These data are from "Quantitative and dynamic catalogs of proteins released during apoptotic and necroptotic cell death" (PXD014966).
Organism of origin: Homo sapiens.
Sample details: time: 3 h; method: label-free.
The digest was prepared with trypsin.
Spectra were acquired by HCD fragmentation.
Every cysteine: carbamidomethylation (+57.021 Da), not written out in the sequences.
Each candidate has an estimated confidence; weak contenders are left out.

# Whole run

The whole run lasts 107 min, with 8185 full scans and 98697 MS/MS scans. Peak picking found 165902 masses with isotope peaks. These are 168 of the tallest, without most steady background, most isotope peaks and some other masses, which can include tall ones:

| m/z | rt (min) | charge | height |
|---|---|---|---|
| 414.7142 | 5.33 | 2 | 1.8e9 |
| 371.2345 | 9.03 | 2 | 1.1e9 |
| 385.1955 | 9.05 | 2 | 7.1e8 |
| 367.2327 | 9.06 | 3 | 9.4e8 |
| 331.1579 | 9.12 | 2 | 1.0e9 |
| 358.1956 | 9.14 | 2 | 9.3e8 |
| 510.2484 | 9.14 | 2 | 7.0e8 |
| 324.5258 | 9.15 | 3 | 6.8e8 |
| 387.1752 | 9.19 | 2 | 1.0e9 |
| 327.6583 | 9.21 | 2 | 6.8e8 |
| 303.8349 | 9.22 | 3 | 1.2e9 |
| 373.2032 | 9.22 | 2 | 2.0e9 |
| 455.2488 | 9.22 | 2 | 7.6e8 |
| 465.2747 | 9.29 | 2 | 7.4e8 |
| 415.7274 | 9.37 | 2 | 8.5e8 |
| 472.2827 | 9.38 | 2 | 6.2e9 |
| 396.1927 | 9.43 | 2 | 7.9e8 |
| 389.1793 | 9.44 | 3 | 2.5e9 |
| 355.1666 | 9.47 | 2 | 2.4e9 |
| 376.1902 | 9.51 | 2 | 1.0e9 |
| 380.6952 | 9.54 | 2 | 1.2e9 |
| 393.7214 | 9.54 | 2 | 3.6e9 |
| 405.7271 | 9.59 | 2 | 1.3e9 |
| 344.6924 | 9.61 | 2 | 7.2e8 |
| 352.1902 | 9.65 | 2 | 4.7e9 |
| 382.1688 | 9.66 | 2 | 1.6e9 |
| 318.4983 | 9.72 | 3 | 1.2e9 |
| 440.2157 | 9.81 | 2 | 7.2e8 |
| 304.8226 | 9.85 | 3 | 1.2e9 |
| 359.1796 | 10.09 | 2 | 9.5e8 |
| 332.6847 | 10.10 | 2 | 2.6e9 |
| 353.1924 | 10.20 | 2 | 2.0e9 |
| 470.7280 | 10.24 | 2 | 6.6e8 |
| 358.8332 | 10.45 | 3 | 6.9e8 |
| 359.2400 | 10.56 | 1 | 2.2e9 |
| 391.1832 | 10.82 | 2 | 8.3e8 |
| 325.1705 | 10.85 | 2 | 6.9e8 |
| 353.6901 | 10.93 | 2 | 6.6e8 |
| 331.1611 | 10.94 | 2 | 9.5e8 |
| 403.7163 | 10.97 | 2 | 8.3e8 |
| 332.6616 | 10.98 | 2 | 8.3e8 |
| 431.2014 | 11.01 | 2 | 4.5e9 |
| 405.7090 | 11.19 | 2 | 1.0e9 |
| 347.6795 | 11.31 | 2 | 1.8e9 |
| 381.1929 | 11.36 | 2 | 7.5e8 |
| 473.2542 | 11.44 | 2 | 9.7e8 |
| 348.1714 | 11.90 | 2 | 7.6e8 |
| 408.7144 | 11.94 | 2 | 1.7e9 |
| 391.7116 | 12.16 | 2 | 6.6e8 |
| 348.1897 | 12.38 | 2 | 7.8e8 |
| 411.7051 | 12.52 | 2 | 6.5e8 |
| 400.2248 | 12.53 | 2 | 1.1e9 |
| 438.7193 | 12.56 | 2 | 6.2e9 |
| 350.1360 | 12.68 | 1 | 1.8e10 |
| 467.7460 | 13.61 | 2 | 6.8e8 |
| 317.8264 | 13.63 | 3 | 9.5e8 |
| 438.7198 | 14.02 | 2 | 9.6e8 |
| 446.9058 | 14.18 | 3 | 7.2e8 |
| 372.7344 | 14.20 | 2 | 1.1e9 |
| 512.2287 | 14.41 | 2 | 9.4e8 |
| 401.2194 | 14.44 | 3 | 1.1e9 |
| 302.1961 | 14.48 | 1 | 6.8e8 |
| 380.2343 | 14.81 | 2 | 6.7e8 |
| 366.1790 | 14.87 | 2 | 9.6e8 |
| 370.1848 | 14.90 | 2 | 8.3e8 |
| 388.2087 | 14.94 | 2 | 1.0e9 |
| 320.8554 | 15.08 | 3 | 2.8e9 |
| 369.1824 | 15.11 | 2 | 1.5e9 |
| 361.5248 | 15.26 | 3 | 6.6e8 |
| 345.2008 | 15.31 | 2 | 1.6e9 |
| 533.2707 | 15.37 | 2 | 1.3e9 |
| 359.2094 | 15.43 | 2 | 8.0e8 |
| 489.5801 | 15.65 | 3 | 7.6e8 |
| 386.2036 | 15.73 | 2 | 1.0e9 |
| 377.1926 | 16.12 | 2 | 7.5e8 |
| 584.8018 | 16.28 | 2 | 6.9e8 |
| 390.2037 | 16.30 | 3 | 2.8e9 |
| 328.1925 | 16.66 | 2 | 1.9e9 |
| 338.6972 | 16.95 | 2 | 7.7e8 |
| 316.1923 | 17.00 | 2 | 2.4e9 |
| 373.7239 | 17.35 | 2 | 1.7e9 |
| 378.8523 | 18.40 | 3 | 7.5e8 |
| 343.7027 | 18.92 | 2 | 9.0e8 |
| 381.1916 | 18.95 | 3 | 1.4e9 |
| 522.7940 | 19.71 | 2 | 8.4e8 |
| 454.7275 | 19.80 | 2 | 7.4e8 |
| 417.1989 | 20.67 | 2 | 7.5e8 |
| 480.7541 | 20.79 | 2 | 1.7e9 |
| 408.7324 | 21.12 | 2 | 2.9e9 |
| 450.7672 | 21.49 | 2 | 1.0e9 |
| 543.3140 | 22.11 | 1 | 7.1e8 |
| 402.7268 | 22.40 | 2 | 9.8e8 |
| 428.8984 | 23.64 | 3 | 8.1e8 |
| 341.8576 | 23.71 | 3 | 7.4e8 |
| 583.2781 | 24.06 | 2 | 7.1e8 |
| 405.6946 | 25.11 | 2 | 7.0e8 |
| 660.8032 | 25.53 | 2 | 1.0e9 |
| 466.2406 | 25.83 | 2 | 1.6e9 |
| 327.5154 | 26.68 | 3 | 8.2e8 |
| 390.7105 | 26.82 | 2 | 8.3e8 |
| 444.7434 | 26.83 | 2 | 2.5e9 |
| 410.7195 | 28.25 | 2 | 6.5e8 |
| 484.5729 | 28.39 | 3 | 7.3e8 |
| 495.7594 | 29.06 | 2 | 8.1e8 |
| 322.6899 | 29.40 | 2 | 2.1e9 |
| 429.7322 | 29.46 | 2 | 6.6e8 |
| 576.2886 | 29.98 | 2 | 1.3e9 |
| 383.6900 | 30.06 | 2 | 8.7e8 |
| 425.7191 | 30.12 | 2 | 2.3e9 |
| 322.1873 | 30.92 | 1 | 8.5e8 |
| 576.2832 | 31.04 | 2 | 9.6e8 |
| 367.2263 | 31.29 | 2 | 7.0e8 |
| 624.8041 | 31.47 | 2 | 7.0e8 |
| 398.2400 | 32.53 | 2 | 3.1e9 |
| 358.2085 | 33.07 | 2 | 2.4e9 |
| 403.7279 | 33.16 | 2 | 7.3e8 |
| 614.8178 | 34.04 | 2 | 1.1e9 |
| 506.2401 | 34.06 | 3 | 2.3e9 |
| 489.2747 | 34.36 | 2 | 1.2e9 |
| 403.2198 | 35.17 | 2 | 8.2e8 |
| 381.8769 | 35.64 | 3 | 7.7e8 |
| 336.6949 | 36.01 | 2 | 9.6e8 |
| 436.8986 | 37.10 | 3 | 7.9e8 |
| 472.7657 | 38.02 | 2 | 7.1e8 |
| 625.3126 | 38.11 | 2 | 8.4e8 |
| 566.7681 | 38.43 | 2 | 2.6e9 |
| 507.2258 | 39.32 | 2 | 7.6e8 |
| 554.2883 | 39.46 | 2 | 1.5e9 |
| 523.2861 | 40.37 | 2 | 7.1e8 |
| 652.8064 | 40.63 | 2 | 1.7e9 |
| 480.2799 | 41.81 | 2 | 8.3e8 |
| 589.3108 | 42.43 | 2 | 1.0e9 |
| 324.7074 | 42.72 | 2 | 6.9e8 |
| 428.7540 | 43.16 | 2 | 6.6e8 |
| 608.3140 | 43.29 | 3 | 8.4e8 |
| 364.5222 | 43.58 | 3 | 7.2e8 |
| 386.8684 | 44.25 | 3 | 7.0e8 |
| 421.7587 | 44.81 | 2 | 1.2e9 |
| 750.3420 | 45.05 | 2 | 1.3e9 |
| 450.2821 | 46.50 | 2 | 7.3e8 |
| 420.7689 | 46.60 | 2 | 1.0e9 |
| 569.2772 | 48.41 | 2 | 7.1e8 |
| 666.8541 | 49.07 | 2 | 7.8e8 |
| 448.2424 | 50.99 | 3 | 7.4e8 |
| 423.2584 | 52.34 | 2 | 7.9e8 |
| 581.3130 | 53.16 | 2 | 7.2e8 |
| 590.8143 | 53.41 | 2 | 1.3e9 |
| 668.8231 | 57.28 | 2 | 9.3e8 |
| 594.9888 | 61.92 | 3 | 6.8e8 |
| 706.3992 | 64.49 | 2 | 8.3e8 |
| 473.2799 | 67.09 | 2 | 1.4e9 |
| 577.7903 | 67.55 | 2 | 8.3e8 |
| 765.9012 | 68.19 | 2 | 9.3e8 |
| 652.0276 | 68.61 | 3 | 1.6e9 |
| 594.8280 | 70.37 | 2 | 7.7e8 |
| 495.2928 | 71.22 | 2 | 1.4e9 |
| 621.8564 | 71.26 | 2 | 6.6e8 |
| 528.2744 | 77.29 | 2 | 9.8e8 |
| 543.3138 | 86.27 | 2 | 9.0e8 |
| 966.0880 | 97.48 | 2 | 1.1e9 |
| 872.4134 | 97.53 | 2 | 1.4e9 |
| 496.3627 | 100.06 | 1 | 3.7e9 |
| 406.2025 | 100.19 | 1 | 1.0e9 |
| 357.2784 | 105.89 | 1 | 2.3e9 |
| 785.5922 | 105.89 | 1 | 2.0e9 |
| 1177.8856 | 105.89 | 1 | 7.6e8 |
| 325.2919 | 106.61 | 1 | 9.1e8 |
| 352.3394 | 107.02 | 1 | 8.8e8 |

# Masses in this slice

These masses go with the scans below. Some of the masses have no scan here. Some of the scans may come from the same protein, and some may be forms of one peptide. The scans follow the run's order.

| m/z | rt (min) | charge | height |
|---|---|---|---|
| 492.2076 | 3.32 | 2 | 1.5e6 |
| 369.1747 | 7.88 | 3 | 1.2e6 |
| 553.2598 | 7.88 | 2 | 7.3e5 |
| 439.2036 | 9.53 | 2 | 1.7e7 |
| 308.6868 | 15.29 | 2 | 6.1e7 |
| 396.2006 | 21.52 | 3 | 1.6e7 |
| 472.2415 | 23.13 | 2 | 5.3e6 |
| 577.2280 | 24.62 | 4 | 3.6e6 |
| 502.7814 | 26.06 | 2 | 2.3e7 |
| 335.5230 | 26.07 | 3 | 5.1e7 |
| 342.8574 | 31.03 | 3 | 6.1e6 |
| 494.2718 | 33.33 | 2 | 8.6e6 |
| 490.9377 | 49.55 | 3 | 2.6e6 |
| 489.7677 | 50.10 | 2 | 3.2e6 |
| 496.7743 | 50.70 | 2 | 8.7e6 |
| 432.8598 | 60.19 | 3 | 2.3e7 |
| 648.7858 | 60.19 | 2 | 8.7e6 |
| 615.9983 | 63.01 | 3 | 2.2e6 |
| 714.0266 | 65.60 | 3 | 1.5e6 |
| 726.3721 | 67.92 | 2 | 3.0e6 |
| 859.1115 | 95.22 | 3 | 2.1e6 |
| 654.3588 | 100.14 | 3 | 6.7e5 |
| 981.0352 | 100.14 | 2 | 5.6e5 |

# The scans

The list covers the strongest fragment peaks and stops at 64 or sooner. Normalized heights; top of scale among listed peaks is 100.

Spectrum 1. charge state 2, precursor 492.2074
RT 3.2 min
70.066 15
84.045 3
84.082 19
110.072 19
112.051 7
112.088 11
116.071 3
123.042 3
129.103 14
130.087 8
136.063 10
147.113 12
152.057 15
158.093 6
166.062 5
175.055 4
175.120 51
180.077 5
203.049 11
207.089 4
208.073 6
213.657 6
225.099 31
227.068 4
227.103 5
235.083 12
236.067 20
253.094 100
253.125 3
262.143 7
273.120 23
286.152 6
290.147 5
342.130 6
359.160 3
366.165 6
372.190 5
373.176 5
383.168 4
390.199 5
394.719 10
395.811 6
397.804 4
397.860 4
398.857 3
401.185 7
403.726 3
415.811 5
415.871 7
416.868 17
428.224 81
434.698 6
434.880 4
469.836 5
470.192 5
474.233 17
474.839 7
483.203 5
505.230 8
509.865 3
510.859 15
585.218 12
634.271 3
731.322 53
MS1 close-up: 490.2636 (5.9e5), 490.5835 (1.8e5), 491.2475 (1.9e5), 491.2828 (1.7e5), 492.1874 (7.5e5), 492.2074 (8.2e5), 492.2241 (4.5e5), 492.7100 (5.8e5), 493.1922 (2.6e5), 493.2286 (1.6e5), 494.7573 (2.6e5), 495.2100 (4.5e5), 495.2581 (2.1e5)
Ranked matches:
  DHPEDQDK	99%
Identified fragments:
70.066: immonium P
84.045: immonium E-H2O
84.082: immonium K-NH3
110.072: immonium H
129.103: y1-H2O
130.087: y1-NH3
147.113: y1
225.099: a2
235.083: b2-H2O
253.094: b2
262.143: y2
342.130: int. PED
366.165: y6(2+)
372.190: y3-H2O
373.176: y3-NH3
390.199: y3
434.698: y7(2+)
470.192: int. PEDQ
483.203: prec-H2O(2+)
505.230: y4
585.218: int. PEDQD
634.271: y5
731.322: y6

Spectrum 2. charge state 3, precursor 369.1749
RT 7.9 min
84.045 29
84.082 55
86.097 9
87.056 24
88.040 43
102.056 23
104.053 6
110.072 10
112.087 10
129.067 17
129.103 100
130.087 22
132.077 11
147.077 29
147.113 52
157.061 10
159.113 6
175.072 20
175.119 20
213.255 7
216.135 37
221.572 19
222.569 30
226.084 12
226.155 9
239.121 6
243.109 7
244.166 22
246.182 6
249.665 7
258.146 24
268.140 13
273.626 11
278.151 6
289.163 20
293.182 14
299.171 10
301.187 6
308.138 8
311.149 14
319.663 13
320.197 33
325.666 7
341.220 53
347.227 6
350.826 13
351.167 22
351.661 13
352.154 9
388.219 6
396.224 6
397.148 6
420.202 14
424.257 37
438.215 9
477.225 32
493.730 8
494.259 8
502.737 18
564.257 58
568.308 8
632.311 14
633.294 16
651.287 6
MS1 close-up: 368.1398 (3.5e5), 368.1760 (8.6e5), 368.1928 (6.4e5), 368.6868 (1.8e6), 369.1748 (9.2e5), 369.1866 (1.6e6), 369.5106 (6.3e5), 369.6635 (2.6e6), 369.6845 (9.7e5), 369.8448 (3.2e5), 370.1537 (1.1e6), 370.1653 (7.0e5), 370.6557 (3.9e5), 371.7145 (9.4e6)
Ranked matches:
  TERDESSGPK	90%
Identified fragments:
84.045: immonium E-H2O
84.082: immonium K-NH3
88.040: immonium D
102.056: immonium E
112.087: immonium R-NH3
129.103: y1-H2O
130.087: y1-NH3
147.113: y1
226.155: y2-H2O
244.166: y2
301.187: y3
388.219: y4
438.215: y8(2+)
493.730: y9-H2O(2+)
502.737: y9(2+)

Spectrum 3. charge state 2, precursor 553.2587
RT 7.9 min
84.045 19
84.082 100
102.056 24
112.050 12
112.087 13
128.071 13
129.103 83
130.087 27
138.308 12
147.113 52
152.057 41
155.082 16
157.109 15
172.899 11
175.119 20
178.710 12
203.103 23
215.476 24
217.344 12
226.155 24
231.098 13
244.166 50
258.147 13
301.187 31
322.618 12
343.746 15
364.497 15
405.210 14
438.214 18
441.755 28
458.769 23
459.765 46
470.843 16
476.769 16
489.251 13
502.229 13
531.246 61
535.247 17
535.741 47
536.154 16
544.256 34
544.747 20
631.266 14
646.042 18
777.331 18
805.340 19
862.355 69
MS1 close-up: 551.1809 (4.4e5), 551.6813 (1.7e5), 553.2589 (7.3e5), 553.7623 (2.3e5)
The same neutral mass as scan 2, at another charge and at about the same time. Recurring here: scan 2's y1, y2, y3 and y8(2+).
Ranked matches:
  TERDESSGPK	99%
Identified fragments:
84.045: immonium E-H2O
84.082: immonium K-NH3
102.056: immonium E
112.087: immonium R-NH3
129.103: y1-H2O
130.087: y1-NH3
147.113: y1
203.103: a2
226.155: y2-H2O
231.098: b2
244.166: y2
301.187: y3
438.214: y8(2+)
502.229: b4
544.256: prec-H2O(2+)
544.747: prec-NH3(2+)
631.266: b5
805.340: b7
862.355: b8

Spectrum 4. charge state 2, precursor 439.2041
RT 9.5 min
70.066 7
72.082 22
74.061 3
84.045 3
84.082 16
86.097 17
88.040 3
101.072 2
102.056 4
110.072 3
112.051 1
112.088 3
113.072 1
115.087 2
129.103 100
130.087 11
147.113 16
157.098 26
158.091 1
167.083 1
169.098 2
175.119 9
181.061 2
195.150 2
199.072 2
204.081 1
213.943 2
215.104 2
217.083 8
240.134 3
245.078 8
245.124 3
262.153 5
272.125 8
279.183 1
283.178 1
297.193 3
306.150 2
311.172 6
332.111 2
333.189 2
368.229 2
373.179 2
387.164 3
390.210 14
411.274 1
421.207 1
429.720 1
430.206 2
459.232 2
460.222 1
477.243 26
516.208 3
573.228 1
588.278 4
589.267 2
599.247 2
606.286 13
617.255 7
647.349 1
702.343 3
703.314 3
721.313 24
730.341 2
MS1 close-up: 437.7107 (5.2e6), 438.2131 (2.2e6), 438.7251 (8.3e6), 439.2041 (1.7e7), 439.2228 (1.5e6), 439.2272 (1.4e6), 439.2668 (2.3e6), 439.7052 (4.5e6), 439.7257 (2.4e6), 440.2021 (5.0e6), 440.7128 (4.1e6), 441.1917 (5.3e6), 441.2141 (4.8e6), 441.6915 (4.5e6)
Ranked matches:
  GVDESGASR	99%
Identified fragments:
72.082: immonium V
84.045: immonium E-H2O
88.040: immonium D
102.056: immonium E
112.088: immonium R-NH3
129.103: a2
157.098: b2
158.091: y1-NH3
175.119: y1
199.072: int. ES-H2O
215.104: int. VD
217.083: int. ES
245.078: int. DE
245.124: y2-NH3
262.153: y2
272.125: b3
332.111: int. DES
333.189: y3
390.210: y4
459.232: y5-H2O
477.243: y5
588.278: y6-H2O
606.286: y6
721.313: y7

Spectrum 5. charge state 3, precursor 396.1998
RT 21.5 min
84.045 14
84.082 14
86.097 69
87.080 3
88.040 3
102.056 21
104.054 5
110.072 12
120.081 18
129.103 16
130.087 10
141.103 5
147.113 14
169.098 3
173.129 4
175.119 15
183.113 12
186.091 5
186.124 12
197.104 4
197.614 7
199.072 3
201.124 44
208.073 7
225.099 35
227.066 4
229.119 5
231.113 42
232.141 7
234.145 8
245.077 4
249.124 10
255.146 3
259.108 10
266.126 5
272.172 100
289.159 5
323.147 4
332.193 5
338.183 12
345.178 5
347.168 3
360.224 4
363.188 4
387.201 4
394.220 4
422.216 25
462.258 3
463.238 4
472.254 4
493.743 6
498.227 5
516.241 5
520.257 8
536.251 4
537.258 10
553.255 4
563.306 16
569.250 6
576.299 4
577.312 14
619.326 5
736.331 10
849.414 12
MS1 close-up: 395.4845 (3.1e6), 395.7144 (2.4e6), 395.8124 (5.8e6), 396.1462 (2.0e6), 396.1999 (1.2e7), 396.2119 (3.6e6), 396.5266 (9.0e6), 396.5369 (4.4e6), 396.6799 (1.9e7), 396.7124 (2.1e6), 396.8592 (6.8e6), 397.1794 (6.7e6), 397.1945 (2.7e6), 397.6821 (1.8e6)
Ranked matches:
  ISHICTDNVK	99%
Identified fragments:
84.082: immonium K-NH3
86.097: immonium L/I
88.040: immonium D
110.072: immonium H
129.103: y1-H2O
130.087: y1-NH3
147.113: y1
173.129: a2
183.113: b2-H2O
201.124: b2
338.183: b3
360.224: y3
493.743: y8(2+)
537.258: y9(2+)
576.299: y5
736.331: y6
849.414: y7

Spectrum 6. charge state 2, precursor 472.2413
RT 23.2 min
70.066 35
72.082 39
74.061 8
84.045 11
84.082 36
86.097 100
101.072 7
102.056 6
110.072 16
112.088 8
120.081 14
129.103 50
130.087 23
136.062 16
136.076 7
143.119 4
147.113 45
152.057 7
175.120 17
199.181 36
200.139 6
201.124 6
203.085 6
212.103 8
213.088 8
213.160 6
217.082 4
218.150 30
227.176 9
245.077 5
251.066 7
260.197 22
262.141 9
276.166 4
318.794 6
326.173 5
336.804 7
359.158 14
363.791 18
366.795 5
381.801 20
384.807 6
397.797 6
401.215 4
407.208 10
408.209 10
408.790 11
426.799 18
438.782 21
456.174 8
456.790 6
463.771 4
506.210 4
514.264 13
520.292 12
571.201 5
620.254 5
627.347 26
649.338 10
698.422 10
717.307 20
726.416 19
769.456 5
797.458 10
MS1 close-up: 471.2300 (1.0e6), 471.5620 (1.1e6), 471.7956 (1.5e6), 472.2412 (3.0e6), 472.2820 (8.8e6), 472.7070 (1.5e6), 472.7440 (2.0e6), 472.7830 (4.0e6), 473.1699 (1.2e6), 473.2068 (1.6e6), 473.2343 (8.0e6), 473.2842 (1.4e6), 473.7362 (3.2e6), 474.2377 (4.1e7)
Ranked matches:
  ILPNEDDK	98%
Identified fragments:
70.066: immonium P
84.045: immonium E-H2O
84.082: immonium K-NH3
86.097: immonium L/I
102.056: immonium E
129.103: y1-H2O
130.087: y1-NH3
147.113: y1
199.181: a2
227.176: b2
262.141: y2
359.158: y6(2+)
456.174: int. PNED
506.210: y4
571.201: int. PNEDD
620.254: y5
717.307: y6

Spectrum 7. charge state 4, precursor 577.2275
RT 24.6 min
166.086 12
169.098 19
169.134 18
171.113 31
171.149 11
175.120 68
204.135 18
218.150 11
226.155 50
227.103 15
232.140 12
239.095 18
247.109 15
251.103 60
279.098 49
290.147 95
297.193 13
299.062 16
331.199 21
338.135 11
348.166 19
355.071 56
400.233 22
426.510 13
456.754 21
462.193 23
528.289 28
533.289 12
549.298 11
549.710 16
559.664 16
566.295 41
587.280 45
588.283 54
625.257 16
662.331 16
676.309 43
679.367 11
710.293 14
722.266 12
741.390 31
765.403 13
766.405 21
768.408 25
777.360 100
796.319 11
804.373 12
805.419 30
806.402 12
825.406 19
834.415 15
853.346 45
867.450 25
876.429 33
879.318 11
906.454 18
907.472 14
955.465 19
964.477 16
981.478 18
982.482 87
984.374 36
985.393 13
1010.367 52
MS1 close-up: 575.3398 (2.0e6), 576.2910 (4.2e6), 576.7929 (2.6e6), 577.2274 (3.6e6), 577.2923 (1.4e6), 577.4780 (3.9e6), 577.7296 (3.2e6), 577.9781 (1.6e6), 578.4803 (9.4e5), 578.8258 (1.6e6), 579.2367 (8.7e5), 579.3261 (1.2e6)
Ranked matches:
  APKPDGPGGGPGGSHMGGNYGDDR and an iron(III) ion in place of three protons (+52.911 Da), position not fixed by the fragments	40%
Identified fragments:
169.098: b2
175.120: y1
290.147: y2
297.193: b3
462.193: y4
549.710: b13(2+)
625.257: y5
710.293: y14(2+)
722.266: y6-NH3
796.319: y7
853.346: y8
984.374: b11

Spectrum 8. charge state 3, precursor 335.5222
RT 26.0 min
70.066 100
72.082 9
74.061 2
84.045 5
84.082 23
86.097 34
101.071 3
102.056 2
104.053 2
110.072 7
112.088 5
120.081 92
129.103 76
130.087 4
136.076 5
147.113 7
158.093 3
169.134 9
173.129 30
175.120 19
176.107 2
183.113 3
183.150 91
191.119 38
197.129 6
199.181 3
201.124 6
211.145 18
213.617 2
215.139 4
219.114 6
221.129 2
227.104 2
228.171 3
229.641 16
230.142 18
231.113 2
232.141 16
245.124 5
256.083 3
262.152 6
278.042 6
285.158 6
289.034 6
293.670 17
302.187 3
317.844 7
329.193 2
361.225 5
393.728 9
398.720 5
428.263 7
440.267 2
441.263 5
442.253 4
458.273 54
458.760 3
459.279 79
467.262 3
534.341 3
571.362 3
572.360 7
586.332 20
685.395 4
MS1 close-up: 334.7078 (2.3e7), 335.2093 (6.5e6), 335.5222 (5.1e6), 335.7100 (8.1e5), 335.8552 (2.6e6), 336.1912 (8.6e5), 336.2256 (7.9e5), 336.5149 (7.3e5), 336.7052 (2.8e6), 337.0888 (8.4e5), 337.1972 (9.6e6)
Ranked matches:
  AFTVKPEGR	99%
Identified fragments:
70.066: immonium P
72.082: immonium V
74.061: immonium T
84.045: immonium E-H2O
84.082: immonium K-NH3
102.056: immonium E
112.088: immonium R-NH3
120.081: immonium F
158.093: y1-NH3
175.120: y1
191.119: a2
219.114: b2
232.141: y2
285.158: y5-NH3(2+)
293.670: y5(2+)
393.728: y7(2+)
467.262: y8(2+)
586.332: y5
685.395: y6

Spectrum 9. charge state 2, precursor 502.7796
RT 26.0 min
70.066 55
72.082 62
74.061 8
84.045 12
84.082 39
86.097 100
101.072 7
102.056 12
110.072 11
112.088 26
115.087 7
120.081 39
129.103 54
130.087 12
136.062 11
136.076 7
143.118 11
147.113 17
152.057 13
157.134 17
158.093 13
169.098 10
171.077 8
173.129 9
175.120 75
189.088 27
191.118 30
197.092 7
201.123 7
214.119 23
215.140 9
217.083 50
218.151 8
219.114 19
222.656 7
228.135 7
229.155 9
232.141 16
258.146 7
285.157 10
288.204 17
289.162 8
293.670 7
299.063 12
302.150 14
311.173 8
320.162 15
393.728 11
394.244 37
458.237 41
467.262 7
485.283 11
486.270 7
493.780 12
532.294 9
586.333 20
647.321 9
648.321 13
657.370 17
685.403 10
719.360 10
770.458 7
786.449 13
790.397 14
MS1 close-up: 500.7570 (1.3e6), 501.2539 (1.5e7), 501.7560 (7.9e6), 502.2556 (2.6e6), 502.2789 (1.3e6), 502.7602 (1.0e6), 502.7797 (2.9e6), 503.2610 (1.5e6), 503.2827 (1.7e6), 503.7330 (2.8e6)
The same neutral mass as scan 8, at another charge and at about the same time. The peaks in common include scan 8's b2, y1, y2, y5, y5(2+), y6, y7(2+) and y8(2+).
Ranked matches:
  AFTVKPEGR	99%
Identified fragments:
70.066: immonium P
72.082: immonium V
74.061: immonium T
84.045: immonium E-H2O
84.082: immonium K-NH3
102.056: immonium E
112.088: immonium R-NH3
120.081: immonium F
158.093: y1-NH3
175.120: y1
191.118: a2
219.114: b2
232.141: y2
285.157: y5-NH3(2+)
293.670: y5(2+)
302.150: b3-H2O
320.162: b3
393.728: y7(2+)
458.237: y4
467.262: y8(2+)
493.780: prec-H2O(2+)
586.333: y5
685.403: y6
786.449: y7

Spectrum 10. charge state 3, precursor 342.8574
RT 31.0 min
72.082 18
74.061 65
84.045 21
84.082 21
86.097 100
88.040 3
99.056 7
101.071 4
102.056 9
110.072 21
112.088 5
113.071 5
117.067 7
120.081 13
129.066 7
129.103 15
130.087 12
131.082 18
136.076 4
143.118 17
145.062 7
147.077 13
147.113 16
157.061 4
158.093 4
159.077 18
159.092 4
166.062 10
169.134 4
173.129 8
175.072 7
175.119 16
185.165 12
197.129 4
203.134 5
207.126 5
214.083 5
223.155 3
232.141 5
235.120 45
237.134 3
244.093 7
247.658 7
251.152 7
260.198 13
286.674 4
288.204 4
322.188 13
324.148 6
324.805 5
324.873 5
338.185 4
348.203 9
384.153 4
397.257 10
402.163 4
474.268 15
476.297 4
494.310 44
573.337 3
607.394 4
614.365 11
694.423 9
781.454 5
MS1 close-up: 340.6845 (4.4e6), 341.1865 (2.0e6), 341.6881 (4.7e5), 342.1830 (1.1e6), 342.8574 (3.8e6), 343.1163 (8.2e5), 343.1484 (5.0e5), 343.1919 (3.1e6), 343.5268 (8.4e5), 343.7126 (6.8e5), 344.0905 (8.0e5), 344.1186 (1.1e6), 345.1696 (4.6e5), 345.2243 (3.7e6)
Ranked matches:
  TGSSSLPHLK	99%
Identified fragments:
74.061: y1(2+)
84.082: immonium K-NH3
86.097: immonium L/I
110.072: immonium H
117.067: int. GS-CO
129.103: y1-H2O
130.087: y1-NH3
131.082: a2
145.062: int. GS
147.077: int. SS-CO
147.113: y1
157.061: int. SS-H2O
159.077: b2
175.072: int. SS
207.126: int. PH-CO
223.155: int. HL-CO
235.120: int. PH
247.658: y4(2+)
251.152: int. HL
260.198: y2
348.203: int. LPH
397.257: y3
402.163: b5-H2O
476.297: y4-H2O
494.310: y4
607.394: y5
694.423: y6
781.454: y7

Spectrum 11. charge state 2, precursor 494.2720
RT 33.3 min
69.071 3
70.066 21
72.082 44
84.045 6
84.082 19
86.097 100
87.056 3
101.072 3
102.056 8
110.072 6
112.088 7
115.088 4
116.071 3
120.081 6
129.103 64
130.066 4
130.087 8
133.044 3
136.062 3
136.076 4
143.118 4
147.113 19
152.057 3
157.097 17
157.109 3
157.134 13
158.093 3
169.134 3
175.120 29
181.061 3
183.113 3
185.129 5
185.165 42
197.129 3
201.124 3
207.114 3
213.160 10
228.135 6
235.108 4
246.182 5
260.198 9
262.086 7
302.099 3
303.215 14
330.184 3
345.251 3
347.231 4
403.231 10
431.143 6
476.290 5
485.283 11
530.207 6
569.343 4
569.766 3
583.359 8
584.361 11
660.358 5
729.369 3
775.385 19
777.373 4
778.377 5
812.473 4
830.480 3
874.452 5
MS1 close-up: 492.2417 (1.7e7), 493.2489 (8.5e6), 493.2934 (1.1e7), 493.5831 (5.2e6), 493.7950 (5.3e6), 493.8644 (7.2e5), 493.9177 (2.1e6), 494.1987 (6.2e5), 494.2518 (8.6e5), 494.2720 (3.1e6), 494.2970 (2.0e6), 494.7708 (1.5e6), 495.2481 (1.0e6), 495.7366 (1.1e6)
Ranked matches:
  IVDGEEVVK	99%
Identified fragments:
72.082: immonium V
84.045: immonium E-H2O
84.082: immonium K-NH3
86.097: immonium L/I
102.056: immonium E
129.103: y1-H2O
130.087: y1-NH3
147.113: y1
185.165: a2
213.160: b2
246.182: y2
302.099: int. DGE
345.251: y3
431.143: int. DGEE
660.358: y6
775.385: y7
874.452: y8

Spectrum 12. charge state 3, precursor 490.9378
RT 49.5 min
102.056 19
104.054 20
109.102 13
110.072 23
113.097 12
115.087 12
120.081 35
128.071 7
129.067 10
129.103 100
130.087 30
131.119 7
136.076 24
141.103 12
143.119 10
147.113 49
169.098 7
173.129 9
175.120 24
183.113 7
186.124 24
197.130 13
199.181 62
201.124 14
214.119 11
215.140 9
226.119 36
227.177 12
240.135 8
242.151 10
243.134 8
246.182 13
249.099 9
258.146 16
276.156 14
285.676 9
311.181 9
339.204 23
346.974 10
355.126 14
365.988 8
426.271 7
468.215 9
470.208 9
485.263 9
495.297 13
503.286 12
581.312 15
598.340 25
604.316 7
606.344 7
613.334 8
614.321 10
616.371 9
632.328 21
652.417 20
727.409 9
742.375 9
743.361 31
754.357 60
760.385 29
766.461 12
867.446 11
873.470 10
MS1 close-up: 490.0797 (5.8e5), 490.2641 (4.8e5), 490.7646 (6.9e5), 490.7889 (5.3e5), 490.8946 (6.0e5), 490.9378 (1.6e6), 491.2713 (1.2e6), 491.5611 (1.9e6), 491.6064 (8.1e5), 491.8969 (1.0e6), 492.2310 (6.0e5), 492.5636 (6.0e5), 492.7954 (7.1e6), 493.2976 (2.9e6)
Ranked matches:
  MKPQLLQENLEK	99%
Identified fragments:
102.056: immonium E
104.054: immonium M
129.103: y1-H2O
130.087: y1-NH3
147.113: y1
243.134: b4(2+)
258.146: y2-H2O
276.156: y2
339.204: int. PQL
503.286: y4
581.312: b5-NH3
598.340: b5
606.344: y10(2+)
614.321: y5-H2O
632.328: y5
742.375: y6-H2O
743.361: y6-NH3
760.385: y6
873.470: y7

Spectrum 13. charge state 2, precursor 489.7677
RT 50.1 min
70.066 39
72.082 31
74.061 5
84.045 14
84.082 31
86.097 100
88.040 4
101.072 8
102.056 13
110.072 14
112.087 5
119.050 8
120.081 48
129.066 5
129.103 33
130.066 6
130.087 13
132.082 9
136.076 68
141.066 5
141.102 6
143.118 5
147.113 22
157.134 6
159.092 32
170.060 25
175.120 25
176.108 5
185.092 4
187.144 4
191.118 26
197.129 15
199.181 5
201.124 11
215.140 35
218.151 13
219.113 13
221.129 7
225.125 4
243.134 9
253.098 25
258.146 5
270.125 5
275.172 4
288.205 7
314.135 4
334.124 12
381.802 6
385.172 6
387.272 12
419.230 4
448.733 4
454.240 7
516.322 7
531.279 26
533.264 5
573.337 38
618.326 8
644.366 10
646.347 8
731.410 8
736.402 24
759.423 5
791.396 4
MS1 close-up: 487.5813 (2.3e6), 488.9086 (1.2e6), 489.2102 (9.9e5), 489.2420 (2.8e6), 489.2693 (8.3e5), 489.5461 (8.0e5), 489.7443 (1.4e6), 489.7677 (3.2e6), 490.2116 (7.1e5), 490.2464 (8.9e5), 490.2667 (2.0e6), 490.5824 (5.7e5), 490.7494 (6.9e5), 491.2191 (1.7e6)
Ranked matches:
  ELYGEVIR	95%
Identified fragments:
72.082: immonium V
84.045: immonium E-H2O
86.097: immonium L/I
102.056: a1
112.087: immonium R-NH3
136.076: immonium Y
175.120: y1
215.140: a2
225.125: b2-H2O
243.134: b2
288.205: y2
387.272: y3
516.322: y4
573.337: y5
736.402: y6

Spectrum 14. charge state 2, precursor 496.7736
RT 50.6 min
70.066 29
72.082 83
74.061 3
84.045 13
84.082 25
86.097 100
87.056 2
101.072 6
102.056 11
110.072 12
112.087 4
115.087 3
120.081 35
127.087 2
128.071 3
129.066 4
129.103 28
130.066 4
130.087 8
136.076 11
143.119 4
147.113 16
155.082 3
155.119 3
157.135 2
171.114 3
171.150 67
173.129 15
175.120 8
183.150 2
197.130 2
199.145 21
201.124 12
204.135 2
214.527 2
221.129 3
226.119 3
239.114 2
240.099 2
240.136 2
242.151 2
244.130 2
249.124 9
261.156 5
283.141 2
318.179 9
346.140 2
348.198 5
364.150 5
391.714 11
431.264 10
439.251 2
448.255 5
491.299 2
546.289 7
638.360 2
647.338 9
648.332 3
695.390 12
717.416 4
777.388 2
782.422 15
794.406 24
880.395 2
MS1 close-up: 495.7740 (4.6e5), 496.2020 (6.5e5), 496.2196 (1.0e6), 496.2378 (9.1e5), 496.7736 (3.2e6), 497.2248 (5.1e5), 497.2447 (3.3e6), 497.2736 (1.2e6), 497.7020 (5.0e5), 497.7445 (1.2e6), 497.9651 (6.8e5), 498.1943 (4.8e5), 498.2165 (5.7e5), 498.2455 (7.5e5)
Ranked matches:
  VVFTDLGNK	99%
Identified fragments:
72.082: immonium V
74.061: immonium T
84.082: immonium K-NH3
86.097: immonium L/I
87.056: immonium N
120.081: immonium F
129.103: y1-H2O
130.087: y1-NH3
143.119: int. LG-CO
147.113: y1
171.114: int. LG
171.150: a2
199.145: b2
221.129: int. FT-CO
244.130: y2-NH3
249.124: int. FT
261.156: y2
318.179: y3
346.140: int. FTD-H2O
364.150: int. FTD
431.264: y4
546.289: y5
647.338: y6
794.406: y7

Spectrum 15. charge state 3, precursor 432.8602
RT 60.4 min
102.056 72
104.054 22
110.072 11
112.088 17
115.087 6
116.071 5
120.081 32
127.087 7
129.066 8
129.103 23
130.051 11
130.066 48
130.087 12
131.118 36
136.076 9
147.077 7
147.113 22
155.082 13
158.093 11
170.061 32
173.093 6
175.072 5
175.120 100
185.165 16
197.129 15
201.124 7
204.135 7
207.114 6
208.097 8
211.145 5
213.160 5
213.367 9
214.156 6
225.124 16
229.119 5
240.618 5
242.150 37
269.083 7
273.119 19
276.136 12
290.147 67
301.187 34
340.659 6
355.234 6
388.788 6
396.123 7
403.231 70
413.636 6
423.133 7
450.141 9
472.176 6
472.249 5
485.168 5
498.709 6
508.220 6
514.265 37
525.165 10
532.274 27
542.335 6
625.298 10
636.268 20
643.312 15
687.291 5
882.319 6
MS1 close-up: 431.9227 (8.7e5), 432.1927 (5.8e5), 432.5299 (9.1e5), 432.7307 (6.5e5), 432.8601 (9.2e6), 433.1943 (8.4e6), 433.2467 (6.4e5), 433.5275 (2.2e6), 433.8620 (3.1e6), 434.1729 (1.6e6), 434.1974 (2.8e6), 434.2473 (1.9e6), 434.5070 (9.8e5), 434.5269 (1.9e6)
Ranked matches:
  IQLVEEELDR + an iron(III) ion in place of three protons (+52.911 Da) (site open)	90%
Identified fragments:
102.056: immonium E
112.088: immonium R-NH3
158.093: y1-NH3
175.120: y1
214.156: a2
225.124: b2-NH3
242.150: b2
273.119: y2-NH3
290.147: y2
355.234: b3
403.231: y3
514.265: y4-H2O
532.274: y4
643.312: y5-H2O

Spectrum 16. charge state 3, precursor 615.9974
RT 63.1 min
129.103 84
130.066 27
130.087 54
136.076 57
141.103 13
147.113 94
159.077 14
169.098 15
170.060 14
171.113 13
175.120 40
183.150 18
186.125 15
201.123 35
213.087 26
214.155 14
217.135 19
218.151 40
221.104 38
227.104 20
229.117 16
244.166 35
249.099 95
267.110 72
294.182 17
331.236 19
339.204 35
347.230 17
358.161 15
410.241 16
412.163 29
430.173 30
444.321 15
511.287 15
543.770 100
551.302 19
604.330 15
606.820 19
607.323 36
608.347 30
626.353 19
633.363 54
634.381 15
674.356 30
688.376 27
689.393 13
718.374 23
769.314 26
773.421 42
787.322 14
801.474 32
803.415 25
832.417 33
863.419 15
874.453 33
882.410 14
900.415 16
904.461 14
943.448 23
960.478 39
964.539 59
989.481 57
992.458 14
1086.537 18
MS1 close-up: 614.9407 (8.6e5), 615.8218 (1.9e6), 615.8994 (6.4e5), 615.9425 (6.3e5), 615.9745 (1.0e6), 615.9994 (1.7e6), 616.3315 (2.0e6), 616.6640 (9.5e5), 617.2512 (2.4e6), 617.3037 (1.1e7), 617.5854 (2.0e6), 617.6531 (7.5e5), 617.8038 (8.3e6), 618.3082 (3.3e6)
Ranked matches:
  APIQTYVLGANNQETVK	99%
Identified fragments:
129.103: y1-H2O
130.087: y1-NH3
136.076: immonium Y
141.103: a2
147.113: y1
169.098: b2
339.204: int. PIQ
347.230: y3
410.241: b4
511.287: b5
604.330: y5
674.356: b6
718.374: y6
773.421: b7
832.417: y7
943.448: y9-NH3
960.478: y9
Probably mixed in: EHYLEDILAK, 2+, precursor 615.82. Ions: y2 218.151, b2 267.110, y3 331.236, b3 430.173, y4 444.321, y7 801.474, b7 900.415, y8 964.539

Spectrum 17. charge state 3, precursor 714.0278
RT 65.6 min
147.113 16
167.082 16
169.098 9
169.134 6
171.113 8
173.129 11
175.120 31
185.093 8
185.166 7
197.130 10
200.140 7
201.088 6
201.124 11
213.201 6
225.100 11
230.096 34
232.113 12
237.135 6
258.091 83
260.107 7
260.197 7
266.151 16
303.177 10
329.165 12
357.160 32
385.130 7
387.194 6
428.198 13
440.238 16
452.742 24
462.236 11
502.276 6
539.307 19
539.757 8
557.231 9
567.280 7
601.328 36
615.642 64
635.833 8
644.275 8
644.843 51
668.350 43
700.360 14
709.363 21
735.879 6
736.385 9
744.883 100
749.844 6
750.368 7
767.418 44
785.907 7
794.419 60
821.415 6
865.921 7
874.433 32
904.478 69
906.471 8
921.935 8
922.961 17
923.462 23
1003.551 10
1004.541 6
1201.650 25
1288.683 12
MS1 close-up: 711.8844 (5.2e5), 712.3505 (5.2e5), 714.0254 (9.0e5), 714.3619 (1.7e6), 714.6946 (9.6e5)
Ranked matches:
  [Gln->pyro-Glu]-QALPCVAESPTVHVEVHQR	99%
Identified fragments:
167.082: int. SP-H2O
171.113: int. VA
173.129: int. TV-CO
175.120: y1
185.093: int. SP
201.088: int. AE
201.124: int. TV
230.096: int. PC-CO
232.113: int. CV-CO
237.135: int. VH
258.091: int. PC
260.107: int. CV
303.177: y2
357.160: int. PCV
428.198: int. PCVA
440.238: y3
452.742: y7(2+)
502.276: y8(2+)
539.307: y4
601.328: y10(2+)
615.642: y16(3+)
635.833: y11-H2O(2+)
644.275: int. PCVAES
644.843: y11(2+)
668.350: y5
700.360: y12-H2O(2+)
709.363: y12(2+)
735.879: y13-H2O(2+)
736.385: y13-H2O(2+) isotope
744.883: y13(2+)
767.418: y6
785.907: y14-NH3(2+)
794.419: y14(2+)
865.921: y15-NH3(2+)
874.433: y15(2+)
904.478: y7
922.961: y16(2+)
923.462: y16(2+) isotope
1003.551: y8
1201.650: y10
1288.683: y11

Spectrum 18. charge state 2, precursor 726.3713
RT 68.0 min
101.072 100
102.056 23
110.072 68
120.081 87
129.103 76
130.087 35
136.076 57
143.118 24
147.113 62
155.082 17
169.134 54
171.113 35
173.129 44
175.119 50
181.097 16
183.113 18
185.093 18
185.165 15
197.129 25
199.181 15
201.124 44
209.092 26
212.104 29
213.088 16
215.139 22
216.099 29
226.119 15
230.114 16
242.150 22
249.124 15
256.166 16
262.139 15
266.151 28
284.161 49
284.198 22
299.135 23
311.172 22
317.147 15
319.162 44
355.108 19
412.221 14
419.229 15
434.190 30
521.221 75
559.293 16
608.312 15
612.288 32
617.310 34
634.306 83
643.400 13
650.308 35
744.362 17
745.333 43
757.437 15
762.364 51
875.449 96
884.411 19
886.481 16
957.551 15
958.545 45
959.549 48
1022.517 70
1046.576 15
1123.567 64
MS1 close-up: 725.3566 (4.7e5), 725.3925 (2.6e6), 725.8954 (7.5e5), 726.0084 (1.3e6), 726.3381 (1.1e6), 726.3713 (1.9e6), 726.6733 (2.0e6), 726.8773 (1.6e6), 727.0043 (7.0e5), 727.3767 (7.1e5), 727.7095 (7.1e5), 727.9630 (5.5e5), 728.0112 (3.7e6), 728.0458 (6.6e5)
Ranked matches:
  LSQTFLQLSDGDK	99%
Identified fragments:
101.072: immonium Q
120.081: immonium F
129.103: y1-H2O
130.087: y1-NH3
147.113: y1
173.129: a2
183.113: b2-H2O
201.124: b2
212.104: int. QT-H2O
216.099: int. SQ
230.114: int. QT
242.150: int. LQ
249.124: int. TF
262.139: y2
299.135: int. SQT-H2O
311.172: b3-H2O
317.147: int. SQT
319.162: y3
412.221: b4-H2O
434.190: y4
521.221: y5
559.293: b5-H2O
617.310: y11-H2O(2+)
634.306: y6
745.333: y7-NH3
762.364: y7
875.449: y8
1022.517: y9
1123.567: y10

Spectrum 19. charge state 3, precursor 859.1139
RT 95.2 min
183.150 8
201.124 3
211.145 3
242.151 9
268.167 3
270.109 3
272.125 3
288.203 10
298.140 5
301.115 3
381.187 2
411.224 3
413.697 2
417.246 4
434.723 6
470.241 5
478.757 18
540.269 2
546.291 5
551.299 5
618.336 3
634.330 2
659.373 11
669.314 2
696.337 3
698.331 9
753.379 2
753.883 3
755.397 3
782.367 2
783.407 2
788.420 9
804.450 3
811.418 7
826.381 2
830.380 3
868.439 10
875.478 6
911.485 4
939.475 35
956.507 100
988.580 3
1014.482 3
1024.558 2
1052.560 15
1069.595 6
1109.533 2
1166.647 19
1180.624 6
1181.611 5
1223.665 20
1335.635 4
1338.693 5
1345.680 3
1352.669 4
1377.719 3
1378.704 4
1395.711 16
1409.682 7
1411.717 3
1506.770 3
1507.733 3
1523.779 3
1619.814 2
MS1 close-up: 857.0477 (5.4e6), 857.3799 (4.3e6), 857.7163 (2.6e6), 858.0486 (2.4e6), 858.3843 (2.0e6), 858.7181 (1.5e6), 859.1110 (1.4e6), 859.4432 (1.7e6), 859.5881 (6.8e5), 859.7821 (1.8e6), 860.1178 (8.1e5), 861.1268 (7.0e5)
Ranked matches:
  AATHGLM[Oxidation]LGALQGDGPLPAELEELR	99%
Identified fragments:
183.150: int. PL-CO
211.145: int. PL
242.151: int. LQ
268.167: int. GPL
270.109: int. DGP
288.203: y2
298.140: int. PAE
301.115: int. QGD
381.187: b4
411.224: int. LPAE
417.246: y3
434.723: b9(2+)
470.241: b10(2+)
478.757: y8(2+)
540.269: int. PAELE
546.291: y4
551.299: b6
634.330: b7-CH4SO
659.373: y5
669.314: int. PAELEE
696.337: b15-H2O(2+)
698.331: b7
753.379: y14-H2O(2+)
753.883: b16(2+)
788.420: y6
811.418: b8
868.439: b9
875.478: b10-CH4SO
911.485: a10
939.475: b10
956.507: y8
1024.558: a11
1052.560: b11
1069.595: y9
1166.647: y10
1180.624: b12
1223.665: y11
1335.635: b14-NH3
1338.693: y12
1352.669: b14
1377.719: y13-H2O
1378.704: y13-NH3
1395.711: y13
1409.682: b15
1523.779: y14
1619.814: b17

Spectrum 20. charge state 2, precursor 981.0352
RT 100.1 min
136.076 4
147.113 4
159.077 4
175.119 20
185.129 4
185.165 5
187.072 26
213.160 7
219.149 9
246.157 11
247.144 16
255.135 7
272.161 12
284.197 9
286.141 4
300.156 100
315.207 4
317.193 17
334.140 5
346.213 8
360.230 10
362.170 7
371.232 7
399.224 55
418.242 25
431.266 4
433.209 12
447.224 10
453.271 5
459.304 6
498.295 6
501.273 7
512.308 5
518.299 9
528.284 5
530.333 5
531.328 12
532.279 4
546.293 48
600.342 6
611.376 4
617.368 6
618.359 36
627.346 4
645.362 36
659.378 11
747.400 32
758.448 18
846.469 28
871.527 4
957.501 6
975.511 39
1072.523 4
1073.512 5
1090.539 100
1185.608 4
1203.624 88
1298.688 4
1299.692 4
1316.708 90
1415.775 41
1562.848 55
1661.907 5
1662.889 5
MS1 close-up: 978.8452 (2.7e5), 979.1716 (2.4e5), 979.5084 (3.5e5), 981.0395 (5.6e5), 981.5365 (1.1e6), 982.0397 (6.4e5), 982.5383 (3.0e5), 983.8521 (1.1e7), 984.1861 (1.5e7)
Ranked matches:
  DALVFVLIDEVESLTAAR	99%
Identified fragments:
159.077: a2
175.119: y1
185.129: int. AL
185.165: int. LV-CO
187.072: b2
213.160: int. LV
219.149: int. VF-CO
246.157: y2
247.144: int. VF
272.161: a3
284.197: int. ALV
300.156: b3
317.193: y3
346.213: int. VFV
360.230: int. LVF
371.232: a4
399.224: b4
418.242: y4
431.266: int. ALVF
518.299: a5
528.284: b5-H2O
531.328: y5
546.293: b5
600.342: y6-H2O
617.368: a6
618.359: y6
627.346: b6-H2O
645.362: b6
747.400: y7
758.448: b7
846.469: y8
871.527: b8
957.501: y9-H2O
975.511: y9
1072.523: y10-H2O
1073.512: y10-NH3
1090.539: y10
1185.608: y11-H2O
1203.624: y11
1298.688: y12-H2O
1299.692: y12-NH3
1316.708: y12
1415.775: y13
1562.848: y14
1661.907: y15

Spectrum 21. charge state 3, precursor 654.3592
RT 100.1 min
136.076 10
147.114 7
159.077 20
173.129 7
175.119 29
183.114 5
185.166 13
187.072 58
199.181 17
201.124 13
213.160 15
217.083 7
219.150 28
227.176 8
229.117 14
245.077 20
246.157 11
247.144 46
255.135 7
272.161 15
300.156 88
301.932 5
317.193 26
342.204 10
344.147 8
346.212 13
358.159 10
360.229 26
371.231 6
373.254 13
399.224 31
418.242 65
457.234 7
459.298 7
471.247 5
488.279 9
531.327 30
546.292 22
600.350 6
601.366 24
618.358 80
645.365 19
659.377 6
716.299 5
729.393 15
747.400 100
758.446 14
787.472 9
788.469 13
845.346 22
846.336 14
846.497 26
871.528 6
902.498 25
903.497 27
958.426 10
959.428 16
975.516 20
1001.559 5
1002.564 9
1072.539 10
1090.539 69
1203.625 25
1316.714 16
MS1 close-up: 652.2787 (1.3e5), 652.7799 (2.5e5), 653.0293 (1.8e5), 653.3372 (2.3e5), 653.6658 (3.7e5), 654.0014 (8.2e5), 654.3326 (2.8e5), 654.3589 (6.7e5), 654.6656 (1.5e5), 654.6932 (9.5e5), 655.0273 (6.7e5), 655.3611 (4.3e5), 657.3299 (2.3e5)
The same neutral mass as scan 20, at another charge and at about the same time. The peaks in common include that scan's y4, y5, y6, y7, y9, y10, y11 and y12.
Ranked matches:
  DALVFVLIDEVESLTAAR	99%
Identified fragments:
159.077: a2
173.129: int. SL-CO
175.119: y1
183.114: int. SL-H2O
185.166: int. LV-CO
187.072: b2
199.181: int. LI-CO
201.124: int. SL
213.160: int. LV
217.083: int. ES
219.150: int. VF-CO
227.176: int. LI
229.117: int. ID
245.077: int. DE
246.157: y2
247.144: int. VF
272.161: a3
300.156: b3
317.193: y3
342.204: int. LID
344.147: int. DEV
346.212: int. VFV
358.159: int. IDE
360.229: int. LVF
371.231: a4
399.224: b4
418.242: y4
457.234: int. IDEV
459.298: int. LVFV
471.247: int. LIDE
531.327: y5
546.292: b5
600.350: y6-H2O
618.358: y6
645.365: b6
729.393: y7-H2O
747.400: y7
758.446: b7
871.528: b8
975.516: y9
1072.539: y10-H2O
1090.539: y10
1203.625: y11
1316.714: y12
Probably mixed in: GHYTEGAELVDSVLDVVR, 3+, precursor 653.67. Ions: y3 373.254, y5 601.366, b7 716.299, y7 787.472, b8 845.346, y8 902.498, b9 958.426, y9 1001.559

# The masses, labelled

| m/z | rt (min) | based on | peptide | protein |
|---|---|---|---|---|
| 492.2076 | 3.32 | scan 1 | DHPEDQDK | DOCK2 |
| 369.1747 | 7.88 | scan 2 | TERDESSGPK | INPP5D |
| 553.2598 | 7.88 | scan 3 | TERDESSGPK | INPP5D |
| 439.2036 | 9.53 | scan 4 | GVDESGASR | HSPA14 |
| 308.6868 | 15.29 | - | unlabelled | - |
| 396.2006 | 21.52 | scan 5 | ISHICTDNVK | INPP5D |
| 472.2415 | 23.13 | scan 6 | ILPNEDDK | INPP5D |
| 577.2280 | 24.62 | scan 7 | APKPDGPGGGPGGSHMGGNYGDDR, carrying an iron(III) ion in place of three protons (+52.911 Da) at an undetermined site (only a guess) | FUS, if the peptide is right |
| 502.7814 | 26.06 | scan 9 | AFTVKPEGR | RUSF1 |
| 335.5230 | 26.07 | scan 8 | AFTVKPEGR | RUSF1 |
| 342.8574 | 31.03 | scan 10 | TGSSSLPHLK | INPP5D |
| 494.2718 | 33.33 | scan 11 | IVDGEEVVK | DOCK2 |
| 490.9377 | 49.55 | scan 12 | MKPQLLQENLEK | DOCK2 |
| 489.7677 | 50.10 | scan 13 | ELYGEVIR | INPP5D |
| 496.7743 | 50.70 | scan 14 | VVFTDLGNK | DOCK2 |
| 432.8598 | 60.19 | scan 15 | IQLVEEELDR with an iron(III) ion in place of three protons (+52.911 Da) (unlocalised) | TPM4 (or a close relative) |
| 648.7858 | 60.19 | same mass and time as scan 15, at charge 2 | IQLVEEELDR plus an iron(III) ion in place of three protons (+52.911 Da), site not determined | TPM4 (or a close relative) |
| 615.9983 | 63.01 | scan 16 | APIQTYVLGANNQETVK | CWF19L1 |
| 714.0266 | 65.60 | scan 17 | [Gln->pyro-Glu]-QALPCVAESPTVHVEVHQR | TRIP13 |
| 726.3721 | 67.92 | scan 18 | LSQTFLQLSDGDK | DOCK2 |
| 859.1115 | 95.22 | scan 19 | AATHGLM[Oxidation]LGALQGDGPLPAELEELR | RUSF1 |
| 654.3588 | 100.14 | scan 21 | DALVFVLIDEVESLTAAR | TRIP13 |
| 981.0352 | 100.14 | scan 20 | DALVFVLIDEVESLTAAR | TRIP13 |

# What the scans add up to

- Scans 1, 11, 12, 14 and 18: 5 peptides of Dedicator of cytokinesis protein 2 (DOCK2, Q92608). These scans cover residues 278-286, 625-636, 639-647, 1558-1565 and 1783-1795 of its 1830 residues.
- Scans 2, 3, 5, 6, 10 and 13: 5 peptides of Phosphatidylinositol 3,4,5-trisphosphate 5-phosphatase 1 (INPP5D, Q92835). These scans cover residues 55-62, 201-210, 219-226, 502-511 and 870-879 of its 1189 residues.
- Scans 8, 9 and 19: 2 peptides of RUS family member 1 (RUSF1, Q96GQ5). These scans cover residues 47-55 and 381-405 of its 468 residues.
- Scans 17, 20 and 21: 2 peptides of Pachytene checkpoint protein 2 homolog (TRIP13, Q15645). These scans cover residues 10-28 and 244-261 of its 432 residues.